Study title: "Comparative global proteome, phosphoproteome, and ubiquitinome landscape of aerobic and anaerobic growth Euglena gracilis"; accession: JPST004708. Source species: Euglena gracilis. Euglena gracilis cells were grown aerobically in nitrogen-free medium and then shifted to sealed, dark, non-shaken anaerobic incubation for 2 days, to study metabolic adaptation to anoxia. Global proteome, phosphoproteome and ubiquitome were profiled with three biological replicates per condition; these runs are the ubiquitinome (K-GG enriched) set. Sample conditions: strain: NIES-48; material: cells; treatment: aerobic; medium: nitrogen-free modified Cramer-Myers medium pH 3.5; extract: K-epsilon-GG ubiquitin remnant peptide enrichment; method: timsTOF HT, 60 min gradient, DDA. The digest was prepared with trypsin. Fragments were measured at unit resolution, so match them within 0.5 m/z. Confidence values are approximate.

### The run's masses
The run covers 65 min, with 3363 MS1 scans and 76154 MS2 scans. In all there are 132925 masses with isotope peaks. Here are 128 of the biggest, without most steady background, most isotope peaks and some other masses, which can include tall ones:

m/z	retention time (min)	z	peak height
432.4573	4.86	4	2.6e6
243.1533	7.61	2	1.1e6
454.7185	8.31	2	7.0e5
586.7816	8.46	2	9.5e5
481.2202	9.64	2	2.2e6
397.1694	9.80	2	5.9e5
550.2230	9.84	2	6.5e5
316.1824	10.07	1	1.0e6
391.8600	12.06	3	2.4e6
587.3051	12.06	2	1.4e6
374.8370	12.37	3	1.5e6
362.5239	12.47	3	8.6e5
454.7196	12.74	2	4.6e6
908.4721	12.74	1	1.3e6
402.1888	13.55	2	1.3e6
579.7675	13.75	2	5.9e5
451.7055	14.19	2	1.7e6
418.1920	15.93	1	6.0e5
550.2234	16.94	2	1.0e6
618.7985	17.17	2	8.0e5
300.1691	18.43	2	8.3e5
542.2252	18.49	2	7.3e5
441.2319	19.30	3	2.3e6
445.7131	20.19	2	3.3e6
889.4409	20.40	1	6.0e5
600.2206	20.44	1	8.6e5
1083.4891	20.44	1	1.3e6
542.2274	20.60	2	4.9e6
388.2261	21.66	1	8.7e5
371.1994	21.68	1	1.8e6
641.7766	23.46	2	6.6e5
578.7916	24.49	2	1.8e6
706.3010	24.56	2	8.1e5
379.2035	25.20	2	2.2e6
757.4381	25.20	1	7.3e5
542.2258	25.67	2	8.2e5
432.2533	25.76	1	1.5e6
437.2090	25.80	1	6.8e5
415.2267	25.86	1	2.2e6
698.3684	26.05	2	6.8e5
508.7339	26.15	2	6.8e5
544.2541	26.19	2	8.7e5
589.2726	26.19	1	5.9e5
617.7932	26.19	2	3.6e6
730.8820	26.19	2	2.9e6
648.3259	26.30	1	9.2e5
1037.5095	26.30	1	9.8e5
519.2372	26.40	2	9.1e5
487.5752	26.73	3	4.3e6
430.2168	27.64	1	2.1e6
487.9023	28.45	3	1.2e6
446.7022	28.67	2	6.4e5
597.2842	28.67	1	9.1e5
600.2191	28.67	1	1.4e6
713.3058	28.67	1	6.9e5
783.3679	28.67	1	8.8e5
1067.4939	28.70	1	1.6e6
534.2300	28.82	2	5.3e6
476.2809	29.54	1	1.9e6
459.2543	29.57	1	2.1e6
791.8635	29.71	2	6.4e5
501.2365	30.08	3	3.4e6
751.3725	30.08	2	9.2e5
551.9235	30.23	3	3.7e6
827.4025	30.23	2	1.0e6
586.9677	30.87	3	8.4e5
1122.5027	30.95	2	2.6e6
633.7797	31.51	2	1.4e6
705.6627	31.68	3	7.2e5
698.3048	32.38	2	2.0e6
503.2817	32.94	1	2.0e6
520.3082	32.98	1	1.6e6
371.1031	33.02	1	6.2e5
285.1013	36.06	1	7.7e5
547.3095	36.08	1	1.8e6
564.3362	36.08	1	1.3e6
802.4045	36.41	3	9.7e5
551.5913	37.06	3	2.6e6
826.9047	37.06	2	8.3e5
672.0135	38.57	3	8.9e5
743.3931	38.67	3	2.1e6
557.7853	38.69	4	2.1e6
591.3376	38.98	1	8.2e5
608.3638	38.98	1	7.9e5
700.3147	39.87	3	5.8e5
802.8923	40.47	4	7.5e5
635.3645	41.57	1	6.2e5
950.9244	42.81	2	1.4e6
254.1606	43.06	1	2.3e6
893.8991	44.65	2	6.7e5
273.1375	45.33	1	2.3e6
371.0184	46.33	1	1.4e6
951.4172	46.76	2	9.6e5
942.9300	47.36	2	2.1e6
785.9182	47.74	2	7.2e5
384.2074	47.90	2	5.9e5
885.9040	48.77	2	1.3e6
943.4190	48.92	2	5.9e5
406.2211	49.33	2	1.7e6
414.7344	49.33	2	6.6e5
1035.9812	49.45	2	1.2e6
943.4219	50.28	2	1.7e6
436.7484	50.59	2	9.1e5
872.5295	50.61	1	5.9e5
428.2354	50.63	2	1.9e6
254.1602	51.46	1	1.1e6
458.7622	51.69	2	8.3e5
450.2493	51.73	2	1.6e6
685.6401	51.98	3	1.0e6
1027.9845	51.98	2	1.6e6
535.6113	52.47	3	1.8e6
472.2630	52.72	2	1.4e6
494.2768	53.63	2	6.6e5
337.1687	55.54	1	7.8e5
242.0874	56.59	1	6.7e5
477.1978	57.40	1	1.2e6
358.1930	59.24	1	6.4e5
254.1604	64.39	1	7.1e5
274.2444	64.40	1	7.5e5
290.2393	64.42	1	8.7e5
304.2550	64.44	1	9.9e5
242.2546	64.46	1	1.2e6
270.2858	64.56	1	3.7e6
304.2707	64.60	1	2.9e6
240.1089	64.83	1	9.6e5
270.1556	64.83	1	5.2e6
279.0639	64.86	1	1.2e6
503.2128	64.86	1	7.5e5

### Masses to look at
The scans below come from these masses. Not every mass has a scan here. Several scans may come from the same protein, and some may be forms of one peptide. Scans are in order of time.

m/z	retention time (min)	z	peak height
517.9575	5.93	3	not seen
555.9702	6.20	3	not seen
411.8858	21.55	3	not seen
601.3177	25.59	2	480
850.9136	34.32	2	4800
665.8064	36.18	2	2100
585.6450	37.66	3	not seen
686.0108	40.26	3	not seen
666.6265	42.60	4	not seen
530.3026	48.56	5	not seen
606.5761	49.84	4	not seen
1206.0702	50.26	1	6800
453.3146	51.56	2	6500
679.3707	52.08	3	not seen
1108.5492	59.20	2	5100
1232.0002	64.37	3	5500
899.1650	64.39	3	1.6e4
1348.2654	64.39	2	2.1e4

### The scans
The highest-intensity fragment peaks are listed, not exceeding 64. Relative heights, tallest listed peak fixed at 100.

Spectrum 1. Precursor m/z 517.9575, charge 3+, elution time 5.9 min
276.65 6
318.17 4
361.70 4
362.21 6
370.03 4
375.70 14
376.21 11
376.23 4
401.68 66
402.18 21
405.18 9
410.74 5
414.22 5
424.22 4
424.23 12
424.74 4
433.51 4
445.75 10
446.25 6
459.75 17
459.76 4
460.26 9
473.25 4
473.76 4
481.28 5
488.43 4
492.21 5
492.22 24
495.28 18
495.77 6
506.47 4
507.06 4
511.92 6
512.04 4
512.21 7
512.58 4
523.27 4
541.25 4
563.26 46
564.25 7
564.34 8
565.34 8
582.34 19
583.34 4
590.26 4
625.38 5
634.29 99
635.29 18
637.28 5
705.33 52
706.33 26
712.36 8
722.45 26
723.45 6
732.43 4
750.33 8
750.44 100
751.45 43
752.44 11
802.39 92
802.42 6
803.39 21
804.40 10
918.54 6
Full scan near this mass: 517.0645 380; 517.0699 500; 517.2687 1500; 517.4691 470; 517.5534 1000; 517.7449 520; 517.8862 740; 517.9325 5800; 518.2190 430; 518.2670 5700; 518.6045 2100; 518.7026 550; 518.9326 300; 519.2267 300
Peak identities: [(405.18, "y3"), (492.22, "y4"), (563.26, "y5"), (634.29, "y6"), (705.33, "y7"), (802.39, "y8"), (401.68, "y8++"), (712.36, "y14++"), (481.28, "b4"), (582.34, "b5"), (750.44, "b7"), (375.70, "b7++"), (424.23, "b8++"), (918.54, "b9"), (459.75, "b9++"), (495.28, "b10++"), (732.43, "b7-H2O"), (583.34, "b5 M+1"), (635.29, "y6 M+1"), (706.33, "y7 M+1"), (751.45, "b7 M+1")]
Top hit: KVRPTPAPAAASTER (near certain)
Source protein: Chloroplast light-harvesting complex I protein (Lhca9, A8HPE0, Euglena gracilis)

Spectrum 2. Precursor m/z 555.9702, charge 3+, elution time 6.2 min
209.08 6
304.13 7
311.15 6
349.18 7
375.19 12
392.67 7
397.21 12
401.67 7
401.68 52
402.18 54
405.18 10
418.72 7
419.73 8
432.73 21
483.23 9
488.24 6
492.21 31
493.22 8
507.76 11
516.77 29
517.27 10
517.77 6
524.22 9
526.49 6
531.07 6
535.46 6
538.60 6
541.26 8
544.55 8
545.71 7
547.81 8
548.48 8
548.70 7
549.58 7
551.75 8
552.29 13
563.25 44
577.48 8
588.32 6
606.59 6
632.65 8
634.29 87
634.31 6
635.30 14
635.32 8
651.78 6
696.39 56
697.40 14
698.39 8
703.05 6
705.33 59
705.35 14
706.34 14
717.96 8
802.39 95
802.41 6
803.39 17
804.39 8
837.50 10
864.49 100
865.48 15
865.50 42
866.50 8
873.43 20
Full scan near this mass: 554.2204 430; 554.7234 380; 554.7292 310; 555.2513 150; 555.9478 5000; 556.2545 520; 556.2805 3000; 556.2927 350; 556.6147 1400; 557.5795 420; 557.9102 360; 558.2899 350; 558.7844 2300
Against scan 1, the neutral mass is about 114.04 Da heavier. Recurring here: scan 1's y3, y4, y5, y6, y7 and y8. Shifted by that mass, divided by the ion's charge: that scan's b5 to 696.39, b7 to 864.49, b7++ to 432.73, b9++ to 516.77, b10++ to 552.29.
Peak identities: [(304.13, "y2"), (405.18, "y3"), (492.21, "y4"), (563.25, "y5"), (634.29, "y6"), (705.33, "y7"), (802.39, "y8"), (402.18, "y8++"), (873.43, "y9"), (696.39, "b5"), (397.21, "b6++"), (864.49, "b7"), (432.73, "b7++"), (516.77, "b9++"), (552.29, "b10++"), (507.76, "b9-H2O++"), (493.22, "y4 M+1"), (697.40, "b5 M+1"), (865.48, "b7 M+1")]
Top hit: K[GG]VRPTPAPAAASTER (near certain)
Source protein: Chloroplast light-harvesting complex I protein (Lhca9, A8HPE0, Euglena gracilis)

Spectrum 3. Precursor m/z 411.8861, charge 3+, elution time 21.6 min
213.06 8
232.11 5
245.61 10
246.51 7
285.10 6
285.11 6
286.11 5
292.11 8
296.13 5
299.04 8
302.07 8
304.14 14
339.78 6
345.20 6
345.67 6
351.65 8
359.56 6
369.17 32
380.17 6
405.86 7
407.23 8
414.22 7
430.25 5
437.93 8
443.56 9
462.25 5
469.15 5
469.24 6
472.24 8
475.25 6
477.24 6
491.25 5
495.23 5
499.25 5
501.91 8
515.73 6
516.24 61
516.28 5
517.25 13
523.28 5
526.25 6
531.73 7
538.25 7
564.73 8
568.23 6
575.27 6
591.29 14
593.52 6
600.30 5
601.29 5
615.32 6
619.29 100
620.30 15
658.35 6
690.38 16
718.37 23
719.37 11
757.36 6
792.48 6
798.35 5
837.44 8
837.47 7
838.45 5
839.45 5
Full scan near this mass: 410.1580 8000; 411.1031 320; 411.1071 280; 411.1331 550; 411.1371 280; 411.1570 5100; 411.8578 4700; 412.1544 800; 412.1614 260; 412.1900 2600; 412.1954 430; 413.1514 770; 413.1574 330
Peak identities: [(232.11, "y2"), (369.17, "y3"), (516.24, "y4"), (615.32, "y5"), (304.14, "b2"), (245.61, "b4++"), (619.29, "b5"), (718.37, "b6"), (501.91, "b8++"), (499.25, "y4-NH3"), (407.23, "y7-H2O++"), (472.24, "b4-H2O"), (620.30, "b5 M+1"), (719.37, "b6 M+1")]
Top hit: FRVSEVFHGR (near certain)
Source protein: Chloroplast light-harvesting complex I protein (Lhca9, A8HPE0, Euglena gracilis)

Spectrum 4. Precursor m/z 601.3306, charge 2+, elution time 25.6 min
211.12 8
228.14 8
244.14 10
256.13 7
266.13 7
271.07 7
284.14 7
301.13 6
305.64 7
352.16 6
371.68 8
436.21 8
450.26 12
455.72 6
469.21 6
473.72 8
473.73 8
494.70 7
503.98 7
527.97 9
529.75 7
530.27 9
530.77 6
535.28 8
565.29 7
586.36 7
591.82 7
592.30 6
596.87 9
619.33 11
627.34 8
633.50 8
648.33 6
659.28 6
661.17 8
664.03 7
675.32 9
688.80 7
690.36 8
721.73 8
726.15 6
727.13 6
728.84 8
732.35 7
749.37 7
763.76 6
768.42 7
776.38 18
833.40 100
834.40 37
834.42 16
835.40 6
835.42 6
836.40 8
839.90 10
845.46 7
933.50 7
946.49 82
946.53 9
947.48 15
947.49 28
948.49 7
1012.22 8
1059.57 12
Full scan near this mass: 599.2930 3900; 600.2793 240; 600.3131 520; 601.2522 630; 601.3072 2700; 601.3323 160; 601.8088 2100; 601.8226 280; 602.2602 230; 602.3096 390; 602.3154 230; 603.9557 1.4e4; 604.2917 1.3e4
Peak identities: [(284.14, "y2"), (675.32, "y5"), (776.38, "y6"), (833.40, "y7"), (946.49, "y8"), (473.73, "y8++"), (1059.57, "y9"), (530.27, "y9++"), (256.13, "b3"), (690.36, "b7"), (266.13, "y2-H2O"), (228.14, "a3"), (592.30, "precursor-H2O++"), (834.40, "y7 M+1")]
Top hit: AAILGTYIDHK (near certain)
Source protein: Small ribosomal subunit protein uS17 (A0A7L5NZS3, Euglena gracilis)

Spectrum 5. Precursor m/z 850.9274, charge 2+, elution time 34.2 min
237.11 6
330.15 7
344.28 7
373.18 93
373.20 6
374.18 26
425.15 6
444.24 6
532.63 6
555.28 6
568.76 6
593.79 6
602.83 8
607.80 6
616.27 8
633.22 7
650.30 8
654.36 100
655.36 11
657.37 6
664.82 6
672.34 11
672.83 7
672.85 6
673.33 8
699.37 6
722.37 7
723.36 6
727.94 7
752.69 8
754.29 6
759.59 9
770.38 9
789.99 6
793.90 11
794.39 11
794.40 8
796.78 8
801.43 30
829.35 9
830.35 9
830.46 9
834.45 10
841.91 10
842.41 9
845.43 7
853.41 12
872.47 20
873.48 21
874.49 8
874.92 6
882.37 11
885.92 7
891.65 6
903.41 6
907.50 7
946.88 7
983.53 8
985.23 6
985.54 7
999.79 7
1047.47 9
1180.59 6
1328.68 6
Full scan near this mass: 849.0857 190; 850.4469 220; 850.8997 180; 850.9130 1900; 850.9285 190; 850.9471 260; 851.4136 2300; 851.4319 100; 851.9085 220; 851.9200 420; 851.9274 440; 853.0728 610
Peak identities: [(373.18, "y3"), (654.36, "y6"), (801.43, "y7"), (872.47, "y8"), (672.34, "y11++"), (829.35, "b6"), (1047.47, "b8"), (1328.68, "b11"), (770.38, "y13-H2O++"), (882.37, "b7-H2O"), (330.15, "a3"), (841.91, "precursor-H2O++"), (655.36, "y6 M+1")]
Top hit: [Acetyl]-TDVNDK[GG]AFPLAPEK (near certain)
Source protein: H/ACA ribonucleoprotein complex subunit 2 (Q4VG17, Euglena gracilis)

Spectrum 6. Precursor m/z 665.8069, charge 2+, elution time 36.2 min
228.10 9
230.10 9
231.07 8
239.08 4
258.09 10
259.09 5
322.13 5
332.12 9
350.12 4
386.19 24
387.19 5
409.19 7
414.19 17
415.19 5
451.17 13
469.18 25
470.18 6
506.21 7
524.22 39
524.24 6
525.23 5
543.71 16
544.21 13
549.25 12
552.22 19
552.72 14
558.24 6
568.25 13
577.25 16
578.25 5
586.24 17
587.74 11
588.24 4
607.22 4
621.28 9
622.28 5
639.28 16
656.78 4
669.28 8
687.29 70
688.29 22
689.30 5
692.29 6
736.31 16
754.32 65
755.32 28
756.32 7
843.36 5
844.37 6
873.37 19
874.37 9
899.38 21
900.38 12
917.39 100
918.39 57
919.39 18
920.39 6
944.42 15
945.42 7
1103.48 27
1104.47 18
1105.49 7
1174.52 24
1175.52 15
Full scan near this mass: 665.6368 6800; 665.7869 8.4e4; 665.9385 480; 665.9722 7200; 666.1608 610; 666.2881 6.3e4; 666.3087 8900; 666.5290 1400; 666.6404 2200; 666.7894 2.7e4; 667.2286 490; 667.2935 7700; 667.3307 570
Peak identities: [(231.07, "y2"), (332.12, "y3"), (469.18, "y4"), (568.25, "y5"), (639.28, "y6"), (754.32, "y7"), (917.39, "y8"), (1103.48, "y9"), (552.22, "y9++"), (1174.52, "y10"), (587.74, "y10++"), (228.10, "b3"), (414.19, "b4"), (577.25, "b5"), (692.29, "b6"), (451.17, "y4-H2O"), (621.28, "y6-H2O"), (736.31, "y7-H2O"), (899.38, "y8-H2O"), (844.37, "b8-H2O"), (386.19, "a4"), (549.25, "a5"), (656.78, "precursor-H2O++"), (415.19, "b4 M+1"), (470.18, "y4 M+1"), (578.25, "b5 M+1"), (755.32, "y7 M+1"), (900.38, "y8-H2O M+1"), (918.39, "y8 M+1"), (1104.47, "y9 M+1"), (1175.52, "y10 M+1")]
Top hit: GVAWYDAVHTPD (near certain)
Source protein: Chloroplast light-harvesting complex I protein (Lhca9, A8HPE0, Euglena gracilis)

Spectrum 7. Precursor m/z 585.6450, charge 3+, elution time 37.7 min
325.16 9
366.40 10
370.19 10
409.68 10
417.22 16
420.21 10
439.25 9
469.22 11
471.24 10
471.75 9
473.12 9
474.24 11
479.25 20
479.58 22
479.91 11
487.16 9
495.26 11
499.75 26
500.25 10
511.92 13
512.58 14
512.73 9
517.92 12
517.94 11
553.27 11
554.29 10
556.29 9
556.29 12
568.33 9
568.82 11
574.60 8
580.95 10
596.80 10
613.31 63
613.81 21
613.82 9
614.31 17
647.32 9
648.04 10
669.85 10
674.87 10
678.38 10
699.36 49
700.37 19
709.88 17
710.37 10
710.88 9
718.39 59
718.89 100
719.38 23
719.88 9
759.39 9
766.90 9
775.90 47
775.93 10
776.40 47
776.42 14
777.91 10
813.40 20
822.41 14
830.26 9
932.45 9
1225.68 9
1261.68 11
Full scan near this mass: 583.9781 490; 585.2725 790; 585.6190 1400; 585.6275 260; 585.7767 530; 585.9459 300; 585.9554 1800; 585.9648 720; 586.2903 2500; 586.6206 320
Peak identities: [(699.36, "y6"), (813.40, "y7"), (499.75, "y9++"), (556.29, "y10++"), (1225.68, "y11"), (613.31, "y11++"), (718.89, "y13++"), (775.90, "y14++"), (417.22, "y3 or b4"), (471.24, "y8++ or y4-NH3"), (669.85, "b13++ or y12++"), (700.37, "y6 M+1")]
Top hit: GFDPLNLGKNPNALER (near certain)
Source protein: Chloroplast light-harvesting complex I protein (Lhca9, A8HPE0, Euglena gracilis)

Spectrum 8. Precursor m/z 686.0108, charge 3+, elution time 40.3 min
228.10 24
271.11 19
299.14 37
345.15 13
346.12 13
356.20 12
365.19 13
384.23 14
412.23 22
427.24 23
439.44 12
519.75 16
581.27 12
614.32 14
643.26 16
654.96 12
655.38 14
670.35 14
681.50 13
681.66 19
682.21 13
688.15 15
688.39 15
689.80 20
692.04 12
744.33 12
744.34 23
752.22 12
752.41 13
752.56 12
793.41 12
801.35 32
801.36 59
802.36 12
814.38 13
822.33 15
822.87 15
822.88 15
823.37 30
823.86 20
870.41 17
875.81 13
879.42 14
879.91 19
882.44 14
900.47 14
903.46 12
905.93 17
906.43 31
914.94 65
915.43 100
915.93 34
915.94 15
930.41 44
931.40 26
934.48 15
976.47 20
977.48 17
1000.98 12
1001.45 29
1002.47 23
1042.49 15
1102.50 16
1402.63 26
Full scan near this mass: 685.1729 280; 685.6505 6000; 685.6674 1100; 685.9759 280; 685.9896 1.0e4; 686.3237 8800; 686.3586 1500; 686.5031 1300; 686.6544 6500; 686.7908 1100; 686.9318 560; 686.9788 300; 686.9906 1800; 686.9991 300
Peak identities: [(365.19, "y3"), (581.27, "y5"), (744.34, "y6"), (801.36, "y7"), (930.41, "y8"), (1001.45, "y9"), (1102.50, "y10"), (1402.63, "y12"), (823.37, "y13++"), (879.91, "y14++"), (915.43, "y15++"), (228.10, "b2"), (299.14, "b3"), (412.23, "b4"), (870.41, "y14-H2O++"), (905.93, "y15-H2O++"), (271.11, "a3"), (384.23, "a4"), (802.36, "y7 M+1"), (931.40, "y8 M+1"), (1002.47, "y9 M+1")]
Top hit: NLALK[GG]WNTAEGYESAFK (near certain)
Source protein: Beta-1,3-glucan synthase (GSL1, A0A1W7HIL7, Euglena gracilis)

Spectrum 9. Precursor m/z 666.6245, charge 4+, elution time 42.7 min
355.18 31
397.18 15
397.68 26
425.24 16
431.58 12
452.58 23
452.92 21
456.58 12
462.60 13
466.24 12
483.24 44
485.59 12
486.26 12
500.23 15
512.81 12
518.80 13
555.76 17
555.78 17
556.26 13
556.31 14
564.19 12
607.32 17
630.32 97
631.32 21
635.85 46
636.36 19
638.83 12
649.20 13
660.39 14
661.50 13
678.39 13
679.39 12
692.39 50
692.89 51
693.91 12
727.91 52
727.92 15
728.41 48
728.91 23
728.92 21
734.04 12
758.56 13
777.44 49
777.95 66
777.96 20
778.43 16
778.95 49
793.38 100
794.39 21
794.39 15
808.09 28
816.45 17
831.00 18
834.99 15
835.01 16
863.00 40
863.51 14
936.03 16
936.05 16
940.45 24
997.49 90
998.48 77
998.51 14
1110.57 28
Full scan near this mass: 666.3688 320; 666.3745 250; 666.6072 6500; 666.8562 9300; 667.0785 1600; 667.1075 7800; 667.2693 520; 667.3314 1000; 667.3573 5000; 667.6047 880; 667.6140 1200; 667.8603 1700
Peak identities: [(355.18, "y3"), (483.24, "y4"), (630.32, "y5"), (793.38, "y6"), (397.18, "y6++"), (940.45, "y7"), (997.49, "y8"), (1110.57, "y9"), (555.76, "y9++"), (635.85, "b11++"), (692.89, "b12++"), (728.41, "b13++"), (777.95, "b14++"), (936.05, "b17++"), (466.24, "b4-H2O or y4-NH3"), (863.00, "y15++ or b16++"), (631.32, "y5 M+1"), (794.39, "y6 M+1")]
Top hit: LKELKNGRLAM[Oxidation]IAVLGFYFQHAK (near certain)
Source protein: Chloroplast light-harvesting complex I protein (Lhca9, A8HPE0, Euglena gracilis)

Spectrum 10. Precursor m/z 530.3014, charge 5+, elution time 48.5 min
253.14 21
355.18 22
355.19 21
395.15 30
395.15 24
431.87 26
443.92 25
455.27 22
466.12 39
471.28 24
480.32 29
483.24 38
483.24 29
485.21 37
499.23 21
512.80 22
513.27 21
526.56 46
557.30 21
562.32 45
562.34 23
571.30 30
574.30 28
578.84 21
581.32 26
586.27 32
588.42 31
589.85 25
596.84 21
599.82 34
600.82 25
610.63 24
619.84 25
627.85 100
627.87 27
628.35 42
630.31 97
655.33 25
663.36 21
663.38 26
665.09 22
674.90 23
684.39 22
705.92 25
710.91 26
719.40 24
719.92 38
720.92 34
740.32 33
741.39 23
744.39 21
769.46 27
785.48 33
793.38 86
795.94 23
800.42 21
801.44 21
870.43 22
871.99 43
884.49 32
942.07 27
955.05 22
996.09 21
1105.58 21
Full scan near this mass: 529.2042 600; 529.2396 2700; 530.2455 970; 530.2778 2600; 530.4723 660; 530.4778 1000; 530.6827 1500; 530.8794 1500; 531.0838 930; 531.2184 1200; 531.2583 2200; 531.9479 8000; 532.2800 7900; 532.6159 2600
Relative to scan 9, the neutral mass is about 16.00 Da lighter. Shared peaks include scan 9's y3, y4, y5 and y6. Moved by the same mass, divided by the ion's charge: scan 9's b11++ to 627.85, b12++ to 684.39, b13++ to 719.92, b14++ to 769.46.
Peak identities: [(355.18, "y3"), (483.24, "y4"), (630.31, "y5"), (793.38, "y6"), (499.23, "y8++"), (562.32, "b10++"), (627.85, "b11++"), (684.39, "b12++"), (719.92, "b13++"), (769.46, "b14++"), (1105.58, "b10-H2O"), (710.91, "b13-H2O++")]
Top hit: LKELKNGRLAMIAVLGFYFQHAK (near certain)
Source protein: Chloroplast light-harvesting complex I protein (Lhca9, A8HPE0, Euglena gracilis)

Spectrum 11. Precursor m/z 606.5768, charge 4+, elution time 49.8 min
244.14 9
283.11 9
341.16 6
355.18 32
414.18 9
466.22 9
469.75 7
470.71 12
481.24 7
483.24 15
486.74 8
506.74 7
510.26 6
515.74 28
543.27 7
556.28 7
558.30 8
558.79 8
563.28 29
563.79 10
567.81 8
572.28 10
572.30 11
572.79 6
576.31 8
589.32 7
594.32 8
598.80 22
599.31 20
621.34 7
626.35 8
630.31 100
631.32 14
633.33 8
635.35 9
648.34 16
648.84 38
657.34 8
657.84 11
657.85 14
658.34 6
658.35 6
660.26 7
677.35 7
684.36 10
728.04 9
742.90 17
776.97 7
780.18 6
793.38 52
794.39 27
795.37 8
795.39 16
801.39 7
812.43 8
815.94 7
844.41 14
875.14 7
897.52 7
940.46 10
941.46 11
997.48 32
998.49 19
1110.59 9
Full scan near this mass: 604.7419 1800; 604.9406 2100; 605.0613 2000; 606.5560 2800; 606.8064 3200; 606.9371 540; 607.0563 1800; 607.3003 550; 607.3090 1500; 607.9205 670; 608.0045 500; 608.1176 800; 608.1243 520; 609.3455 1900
Against scan 9, the neutral mass is about 240.19 Da lighter. The peaks in common include scan 9's y3, y4, y5, y6, y7, y8 and y9. Moved by the same mass, divided by the ion's charge: that scan's b11++ to 515.74 (b9++ here), b12++ to 572.30 (b10++ here), b14++ to 657.85 (b12++ here), b17++ to 815.94 (b15++ here).
Peak identities: [(355.18, "y3"), (483.24, "y4"), (630.31, "y5"), (793.38, "y6"), (940.46, "y7"), (997.48, "y8"), (1110.59, "y9"), (941.46, "y16++"), (728.04, "y19+++"), (543.27, "b5"), (812.43, "b7"), (515.74, "b9++"), (572.30, "b10++"), (657.85, "b12++"), (742.90, "b14++"), (815.94, "b15++"), (897.52, "b16++"), (466.22, "y4-NH3"), (563.28, "b10-H2O++"), (598.80, "b11-H2O++ or b16+++"), (648.84, "b12-H2O++ or b12-NH3++"), (631.32, "y5 M+1"), (998.49, "y8 M+1")]
Top hit: ELKN[Deamidated]GRLAM[Oxidation]IAVLGFYFQHAK (very likely)
Source protein: Chloroplast light-harvesting complex I protein (Lhca9, A8HPE0, Euglena gracilis)

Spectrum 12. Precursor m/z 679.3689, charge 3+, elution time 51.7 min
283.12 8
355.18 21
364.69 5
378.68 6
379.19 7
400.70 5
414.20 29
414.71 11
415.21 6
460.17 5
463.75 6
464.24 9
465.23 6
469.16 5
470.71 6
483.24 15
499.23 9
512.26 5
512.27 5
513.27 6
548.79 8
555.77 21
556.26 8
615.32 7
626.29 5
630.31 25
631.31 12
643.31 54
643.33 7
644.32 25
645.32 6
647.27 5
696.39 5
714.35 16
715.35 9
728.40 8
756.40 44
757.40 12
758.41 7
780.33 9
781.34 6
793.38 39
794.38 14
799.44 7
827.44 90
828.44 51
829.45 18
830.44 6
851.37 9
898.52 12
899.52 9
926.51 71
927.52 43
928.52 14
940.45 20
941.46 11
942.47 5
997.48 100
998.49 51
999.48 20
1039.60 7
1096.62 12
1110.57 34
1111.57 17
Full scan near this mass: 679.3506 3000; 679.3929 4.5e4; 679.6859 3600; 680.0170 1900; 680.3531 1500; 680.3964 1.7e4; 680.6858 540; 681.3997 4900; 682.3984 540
Against scan 10, this peptide measures about 611.39 Da lighter. The peaks in common include that scan's y3, y4, y5, y6 and y8++. Shifted by that mass, divided by the ion's charge: scan 10's b12++ to 378.68 (b7++ here), b13++ to 414.20 (b8++ here), b14++ to 464.24 (b9++ here).
Peak identities: [(355.18, "y3"), (483.24, "y4"), (630.31, "y5"), (793.38, "y6"), (940.45, "y7"), (470.71, "y7++"), (997.48, "y8"), (499.23, "y8++"), (1110.57, "y9"), (555.77, "y9++"), (512.26, "b5"), (643.31, "b6"), (756.40, "b7"), (378.68, "b7++"), (827.44, "b8"), (414.20, "b8++"), (926.51, "b9"), (464.24, "b9++"), (1039.60, "b10"), (1096.62, "b11"), (548.79, "b11++"), (626.29, "b6-NH3"), (615.32, "a6"), (728.40, "a7"), (799.44, "a8"), (631.31, "y5 M+1"), (757.40, "b7 M+1"), (794.38, "y6 M+1"), (828.44, "b8 M+1"), (927.52, "b9 M+1"), (941.46, "y7 M+1"), (998.49, "y8 M+1"), (1111.57, "y9 M+1")]
Top hit: NGRLAMIAVLGFYFQHAK (near certain)
Source protein: Chloroplast light-harvesting complex I protein (Lhca9, A8HPE0, Euglena gracilis)

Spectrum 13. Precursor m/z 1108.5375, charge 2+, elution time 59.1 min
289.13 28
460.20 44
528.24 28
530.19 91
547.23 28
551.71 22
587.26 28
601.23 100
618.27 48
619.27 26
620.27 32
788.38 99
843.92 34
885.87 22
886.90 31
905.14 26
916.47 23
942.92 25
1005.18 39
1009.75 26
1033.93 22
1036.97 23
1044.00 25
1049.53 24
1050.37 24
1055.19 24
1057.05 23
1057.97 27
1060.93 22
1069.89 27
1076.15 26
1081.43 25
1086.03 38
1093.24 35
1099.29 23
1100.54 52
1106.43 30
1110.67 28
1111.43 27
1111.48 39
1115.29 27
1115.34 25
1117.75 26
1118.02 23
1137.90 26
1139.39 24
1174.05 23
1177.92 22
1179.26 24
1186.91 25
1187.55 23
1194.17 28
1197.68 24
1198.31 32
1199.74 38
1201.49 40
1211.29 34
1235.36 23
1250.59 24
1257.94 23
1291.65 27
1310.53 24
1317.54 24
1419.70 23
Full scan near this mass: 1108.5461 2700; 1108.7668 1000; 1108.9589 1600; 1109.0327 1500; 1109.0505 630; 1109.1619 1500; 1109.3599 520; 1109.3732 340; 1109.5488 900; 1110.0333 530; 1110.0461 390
Peak identities: [(289.13, "y2"), (460.20, "y4"), (547.23, "y5"), (618.27, "y6"), (788.38, "y8"), (916.47, "y9"), (1291.65, "y12"), (1419.70, "y13"), (843.92, "y16++"), (530.19, "b4"), (601.23, "b5"), (1187.55, "b10")]
Top hit: DIWDAPVQDFIQGLASGNNR (near certain)
Source protein: fructose-bisphosphatase (FBP, A3QSS7, Euglena gracilis)

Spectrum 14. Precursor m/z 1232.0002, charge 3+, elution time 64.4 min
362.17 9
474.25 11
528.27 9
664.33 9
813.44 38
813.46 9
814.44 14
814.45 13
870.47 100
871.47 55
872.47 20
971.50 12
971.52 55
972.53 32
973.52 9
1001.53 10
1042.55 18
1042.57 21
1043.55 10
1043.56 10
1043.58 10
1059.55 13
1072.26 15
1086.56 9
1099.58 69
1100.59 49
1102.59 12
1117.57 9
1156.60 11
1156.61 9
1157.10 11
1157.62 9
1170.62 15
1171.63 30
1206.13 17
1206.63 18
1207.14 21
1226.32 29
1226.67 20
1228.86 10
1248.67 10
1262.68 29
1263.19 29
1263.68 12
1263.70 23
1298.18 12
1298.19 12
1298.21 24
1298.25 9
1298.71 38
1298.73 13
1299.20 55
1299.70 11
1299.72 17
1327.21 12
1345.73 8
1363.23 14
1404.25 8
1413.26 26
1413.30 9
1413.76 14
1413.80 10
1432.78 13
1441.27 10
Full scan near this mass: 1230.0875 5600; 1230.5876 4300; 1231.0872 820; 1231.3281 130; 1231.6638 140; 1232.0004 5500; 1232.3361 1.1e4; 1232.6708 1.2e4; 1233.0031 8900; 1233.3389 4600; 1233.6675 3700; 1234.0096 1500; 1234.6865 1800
Peak identities: [(474.25, "y3"), (813.44, "y6"), (870.47, "y7"), (971.52, "y8"), (1042.57, "y9"), (1099.58, "y10"), (1170.62, "y11"), (1086.56, "y20++"), (1157.10, "b21++"), (1206.63, "b22++"), (1262.68, "b23++"), (1327.21, "b25++"), (1441.27, "b28++"), (664.33, "a6"), (1298.18, "b24++ or y24++"), (1226.32, "precursor-H2O+++"), (871.47, "y7 M+1"), (972.53, "y8 M+1"), (1100.59, "y10 M+1")]
Top hit: GVAWYDAVHTPDPITLTTFLLVLAGATGPIELWR (very likely)
Source protein: Chloroplast light-harvesting complex I protein (Lhca9, A8HPE0, Euglena gracilis)

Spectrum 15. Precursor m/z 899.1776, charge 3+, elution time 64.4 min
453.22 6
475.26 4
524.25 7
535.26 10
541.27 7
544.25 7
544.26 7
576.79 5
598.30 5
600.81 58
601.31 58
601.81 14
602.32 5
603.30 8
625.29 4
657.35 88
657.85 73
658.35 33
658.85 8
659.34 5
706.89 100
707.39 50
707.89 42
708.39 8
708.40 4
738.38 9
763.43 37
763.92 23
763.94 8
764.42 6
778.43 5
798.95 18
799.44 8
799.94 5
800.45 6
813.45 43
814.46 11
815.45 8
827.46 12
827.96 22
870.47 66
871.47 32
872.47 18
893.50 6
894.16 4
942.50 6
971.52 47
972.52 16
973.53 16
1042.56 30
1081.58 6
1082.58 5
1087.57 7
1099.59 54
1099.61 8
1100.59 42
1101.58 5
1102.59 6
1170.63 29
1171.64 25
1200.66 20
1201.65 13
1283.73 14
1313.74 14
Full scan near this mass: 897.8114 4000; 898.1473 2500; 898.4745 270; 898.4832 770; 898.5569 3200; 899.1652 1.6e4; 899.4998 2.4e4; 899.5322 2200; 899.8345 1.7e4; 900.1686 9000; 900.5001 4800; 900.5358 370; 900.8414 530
Relative to scan 14, this peptide measures about 998.47 Da lighter. The two peak together, so the shorter may have broken off the longer in the ion source. The peaks in common include scan 14's y6, y7, y8, y9, y10 and y11. Moved by the same mass, divided by the ion's charge: scan 14's b23++ to 763.43 (b14++ here), b25++ to 827.96 (b16++ here).
Peak identities: [(603.30, "y4"), (813.45, "y6"), (870.47, "y7"), (971.52, "y8"), (1042.56, "y9"), (1099.59, "y10"), (1170.63, "y11"), (1283.73, "y12"), (524.25, "b5"), (625.29, "b6"), (738.38, "b7"), (1087.57, "b10"), (1200.66, "b11"), (1313.74, "b12"), (657.35, "b12++"), (706.89, "b13++"), (763.43, "b14++"), (798.95, "b15++"), (827.96, "b16++"), (1081.58, "y10-H2O"), (1102.59, "b22-H2O++"), (814.46, "y6 M+1"), (871.47, "y7 M+1"), (972.52, "y8 M+1"), (1171.64, "y11 M+1"), (1201.65, "b11 M+1")]
Top hit: TPDPITLTTFLLVLAGATGPIELWR (near certain)
Source protein: Chloroplast light-harvesting complex I protein (Lhca9, A8HPE0, Euglena gracilis)

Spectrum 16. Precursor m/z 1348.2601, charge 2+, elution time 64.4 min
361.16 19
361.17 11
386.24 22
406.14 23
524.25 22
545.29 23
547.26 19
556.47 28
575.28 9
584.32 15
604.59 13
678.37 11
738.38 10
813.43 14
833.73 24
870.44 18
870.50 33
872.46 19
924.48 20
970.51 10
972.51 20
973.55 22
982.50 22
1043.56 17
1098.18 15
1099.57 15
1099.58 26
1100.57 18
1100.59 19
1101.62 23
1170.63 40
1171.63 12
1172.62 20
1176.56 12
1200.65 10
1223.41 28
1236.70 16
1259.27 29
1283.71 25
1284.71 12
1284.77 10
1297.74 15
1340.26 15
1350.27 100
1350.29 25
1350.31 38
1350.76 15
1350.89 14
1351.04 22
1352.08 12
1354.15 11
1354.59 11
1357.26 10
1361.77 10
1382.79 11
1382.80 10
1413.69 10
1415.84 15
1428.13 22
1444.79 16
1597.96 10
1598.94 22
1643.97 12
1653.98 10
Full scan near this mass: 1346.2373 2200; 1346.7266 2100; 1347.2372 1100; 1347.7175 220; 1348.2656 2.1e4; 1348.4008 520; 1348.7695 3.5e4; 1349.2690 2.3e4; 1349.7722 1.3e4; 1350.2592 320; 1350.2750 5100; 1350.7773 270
Same neutral mass as scan 15, at another charge and at about the same time. The peaks in common include scan 15's b5, b7, b11, y6, y7, y10, y11 and y12.
Peak identities: [(361.16, "y2"), (813.43, "y6"), (870.50, "y7"), (1099.58, "y10"), (1170.63, "y11"), (1283.71, "y12"), (1382.79, "y13"), (1297.74, "y24++"), (524.25, "b5"), (738.38, "b7"), (1200.65, "b11"), (1653.98, "b16"), (1172.62, "a11"), (1100.57, "y10 M+1"), (1171.63, "y11 M+1"), (1284.71, "y12 M+1")]
Top hit: TPDPITLTTFLLVLAGATGPIELWR (near certain)
Source protein: Chloroplast light-harvesting complex I protein (Lhca9, A8HPE0, Euglena gracilis)

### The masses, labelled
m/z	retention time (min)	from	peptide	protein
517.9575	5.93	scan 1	KVRPTPAPAAASTER	Lhca9
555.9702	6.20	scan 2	K[GG]VRPTPAPAAASTER	Lhca9
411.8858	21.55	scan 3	FRVSEVFHGR	Lhca9
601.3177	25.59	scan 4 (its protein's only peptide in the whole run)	AAILGTYIDHK	Small ribosomal subunit protein uS17 (A0A7L5NZS3) (rests on one peptide)
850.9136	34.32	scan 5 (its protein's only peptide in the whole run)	[Acetyl]-TDVNDK[GG]AFPLAPEK	H/ACA ribonucleoprotein complex subunit 2 (Q4VG17) (rests on one peptide)
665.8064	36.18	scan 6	GVAWYDAVHTPD	Lhca9
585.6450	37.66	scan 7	GFDPLNLGKNPNALER	Lhca9
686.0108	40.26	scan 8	NLALK[GG]WNTAEGYESAFK	GSL1
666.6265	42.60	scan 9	LKELKNGRLAM[Oxidation]IAVLGFYFQHAK	Lhca9
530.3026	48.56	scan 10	LKELKNGRLAMIAVLGFYFQHAK	Lhca9
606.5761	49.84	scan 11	ELKN[Deamidated]GRLAM[Oxidation]IAVLGFYFQHAK	Lhca9
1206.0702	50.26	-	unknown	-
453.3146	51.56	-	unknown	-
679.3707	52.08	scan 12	NGRLAMIAVLGFYFQHAK	Lhca9
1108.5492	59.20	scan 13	DIWDAPVQDFIQGLASGNNR	FBP
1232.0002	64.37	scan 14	GVAWYDAVHTPDPITLTTFLLVLAGATGPIELWR	Lhca9
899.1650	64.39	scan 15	TPDPITLTTFLLVLAGATGPIELWR	Lhca9
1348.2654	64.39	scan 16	TPDPITLTTFLLVLAGATGPIELWR	Lhca9

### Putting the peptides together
- Scans 1, 2, 3, 6, 7, 9, 10, 11, 12, 14, 15 and 16: 9 peptides of Chloroplast light-harvesting complex I protein (Lhca9, A8HPE0, Euglena gracilis). These scans cover residues 11-20, 37-70, 108-130, 160-174 and 397-412 of its 556 residues.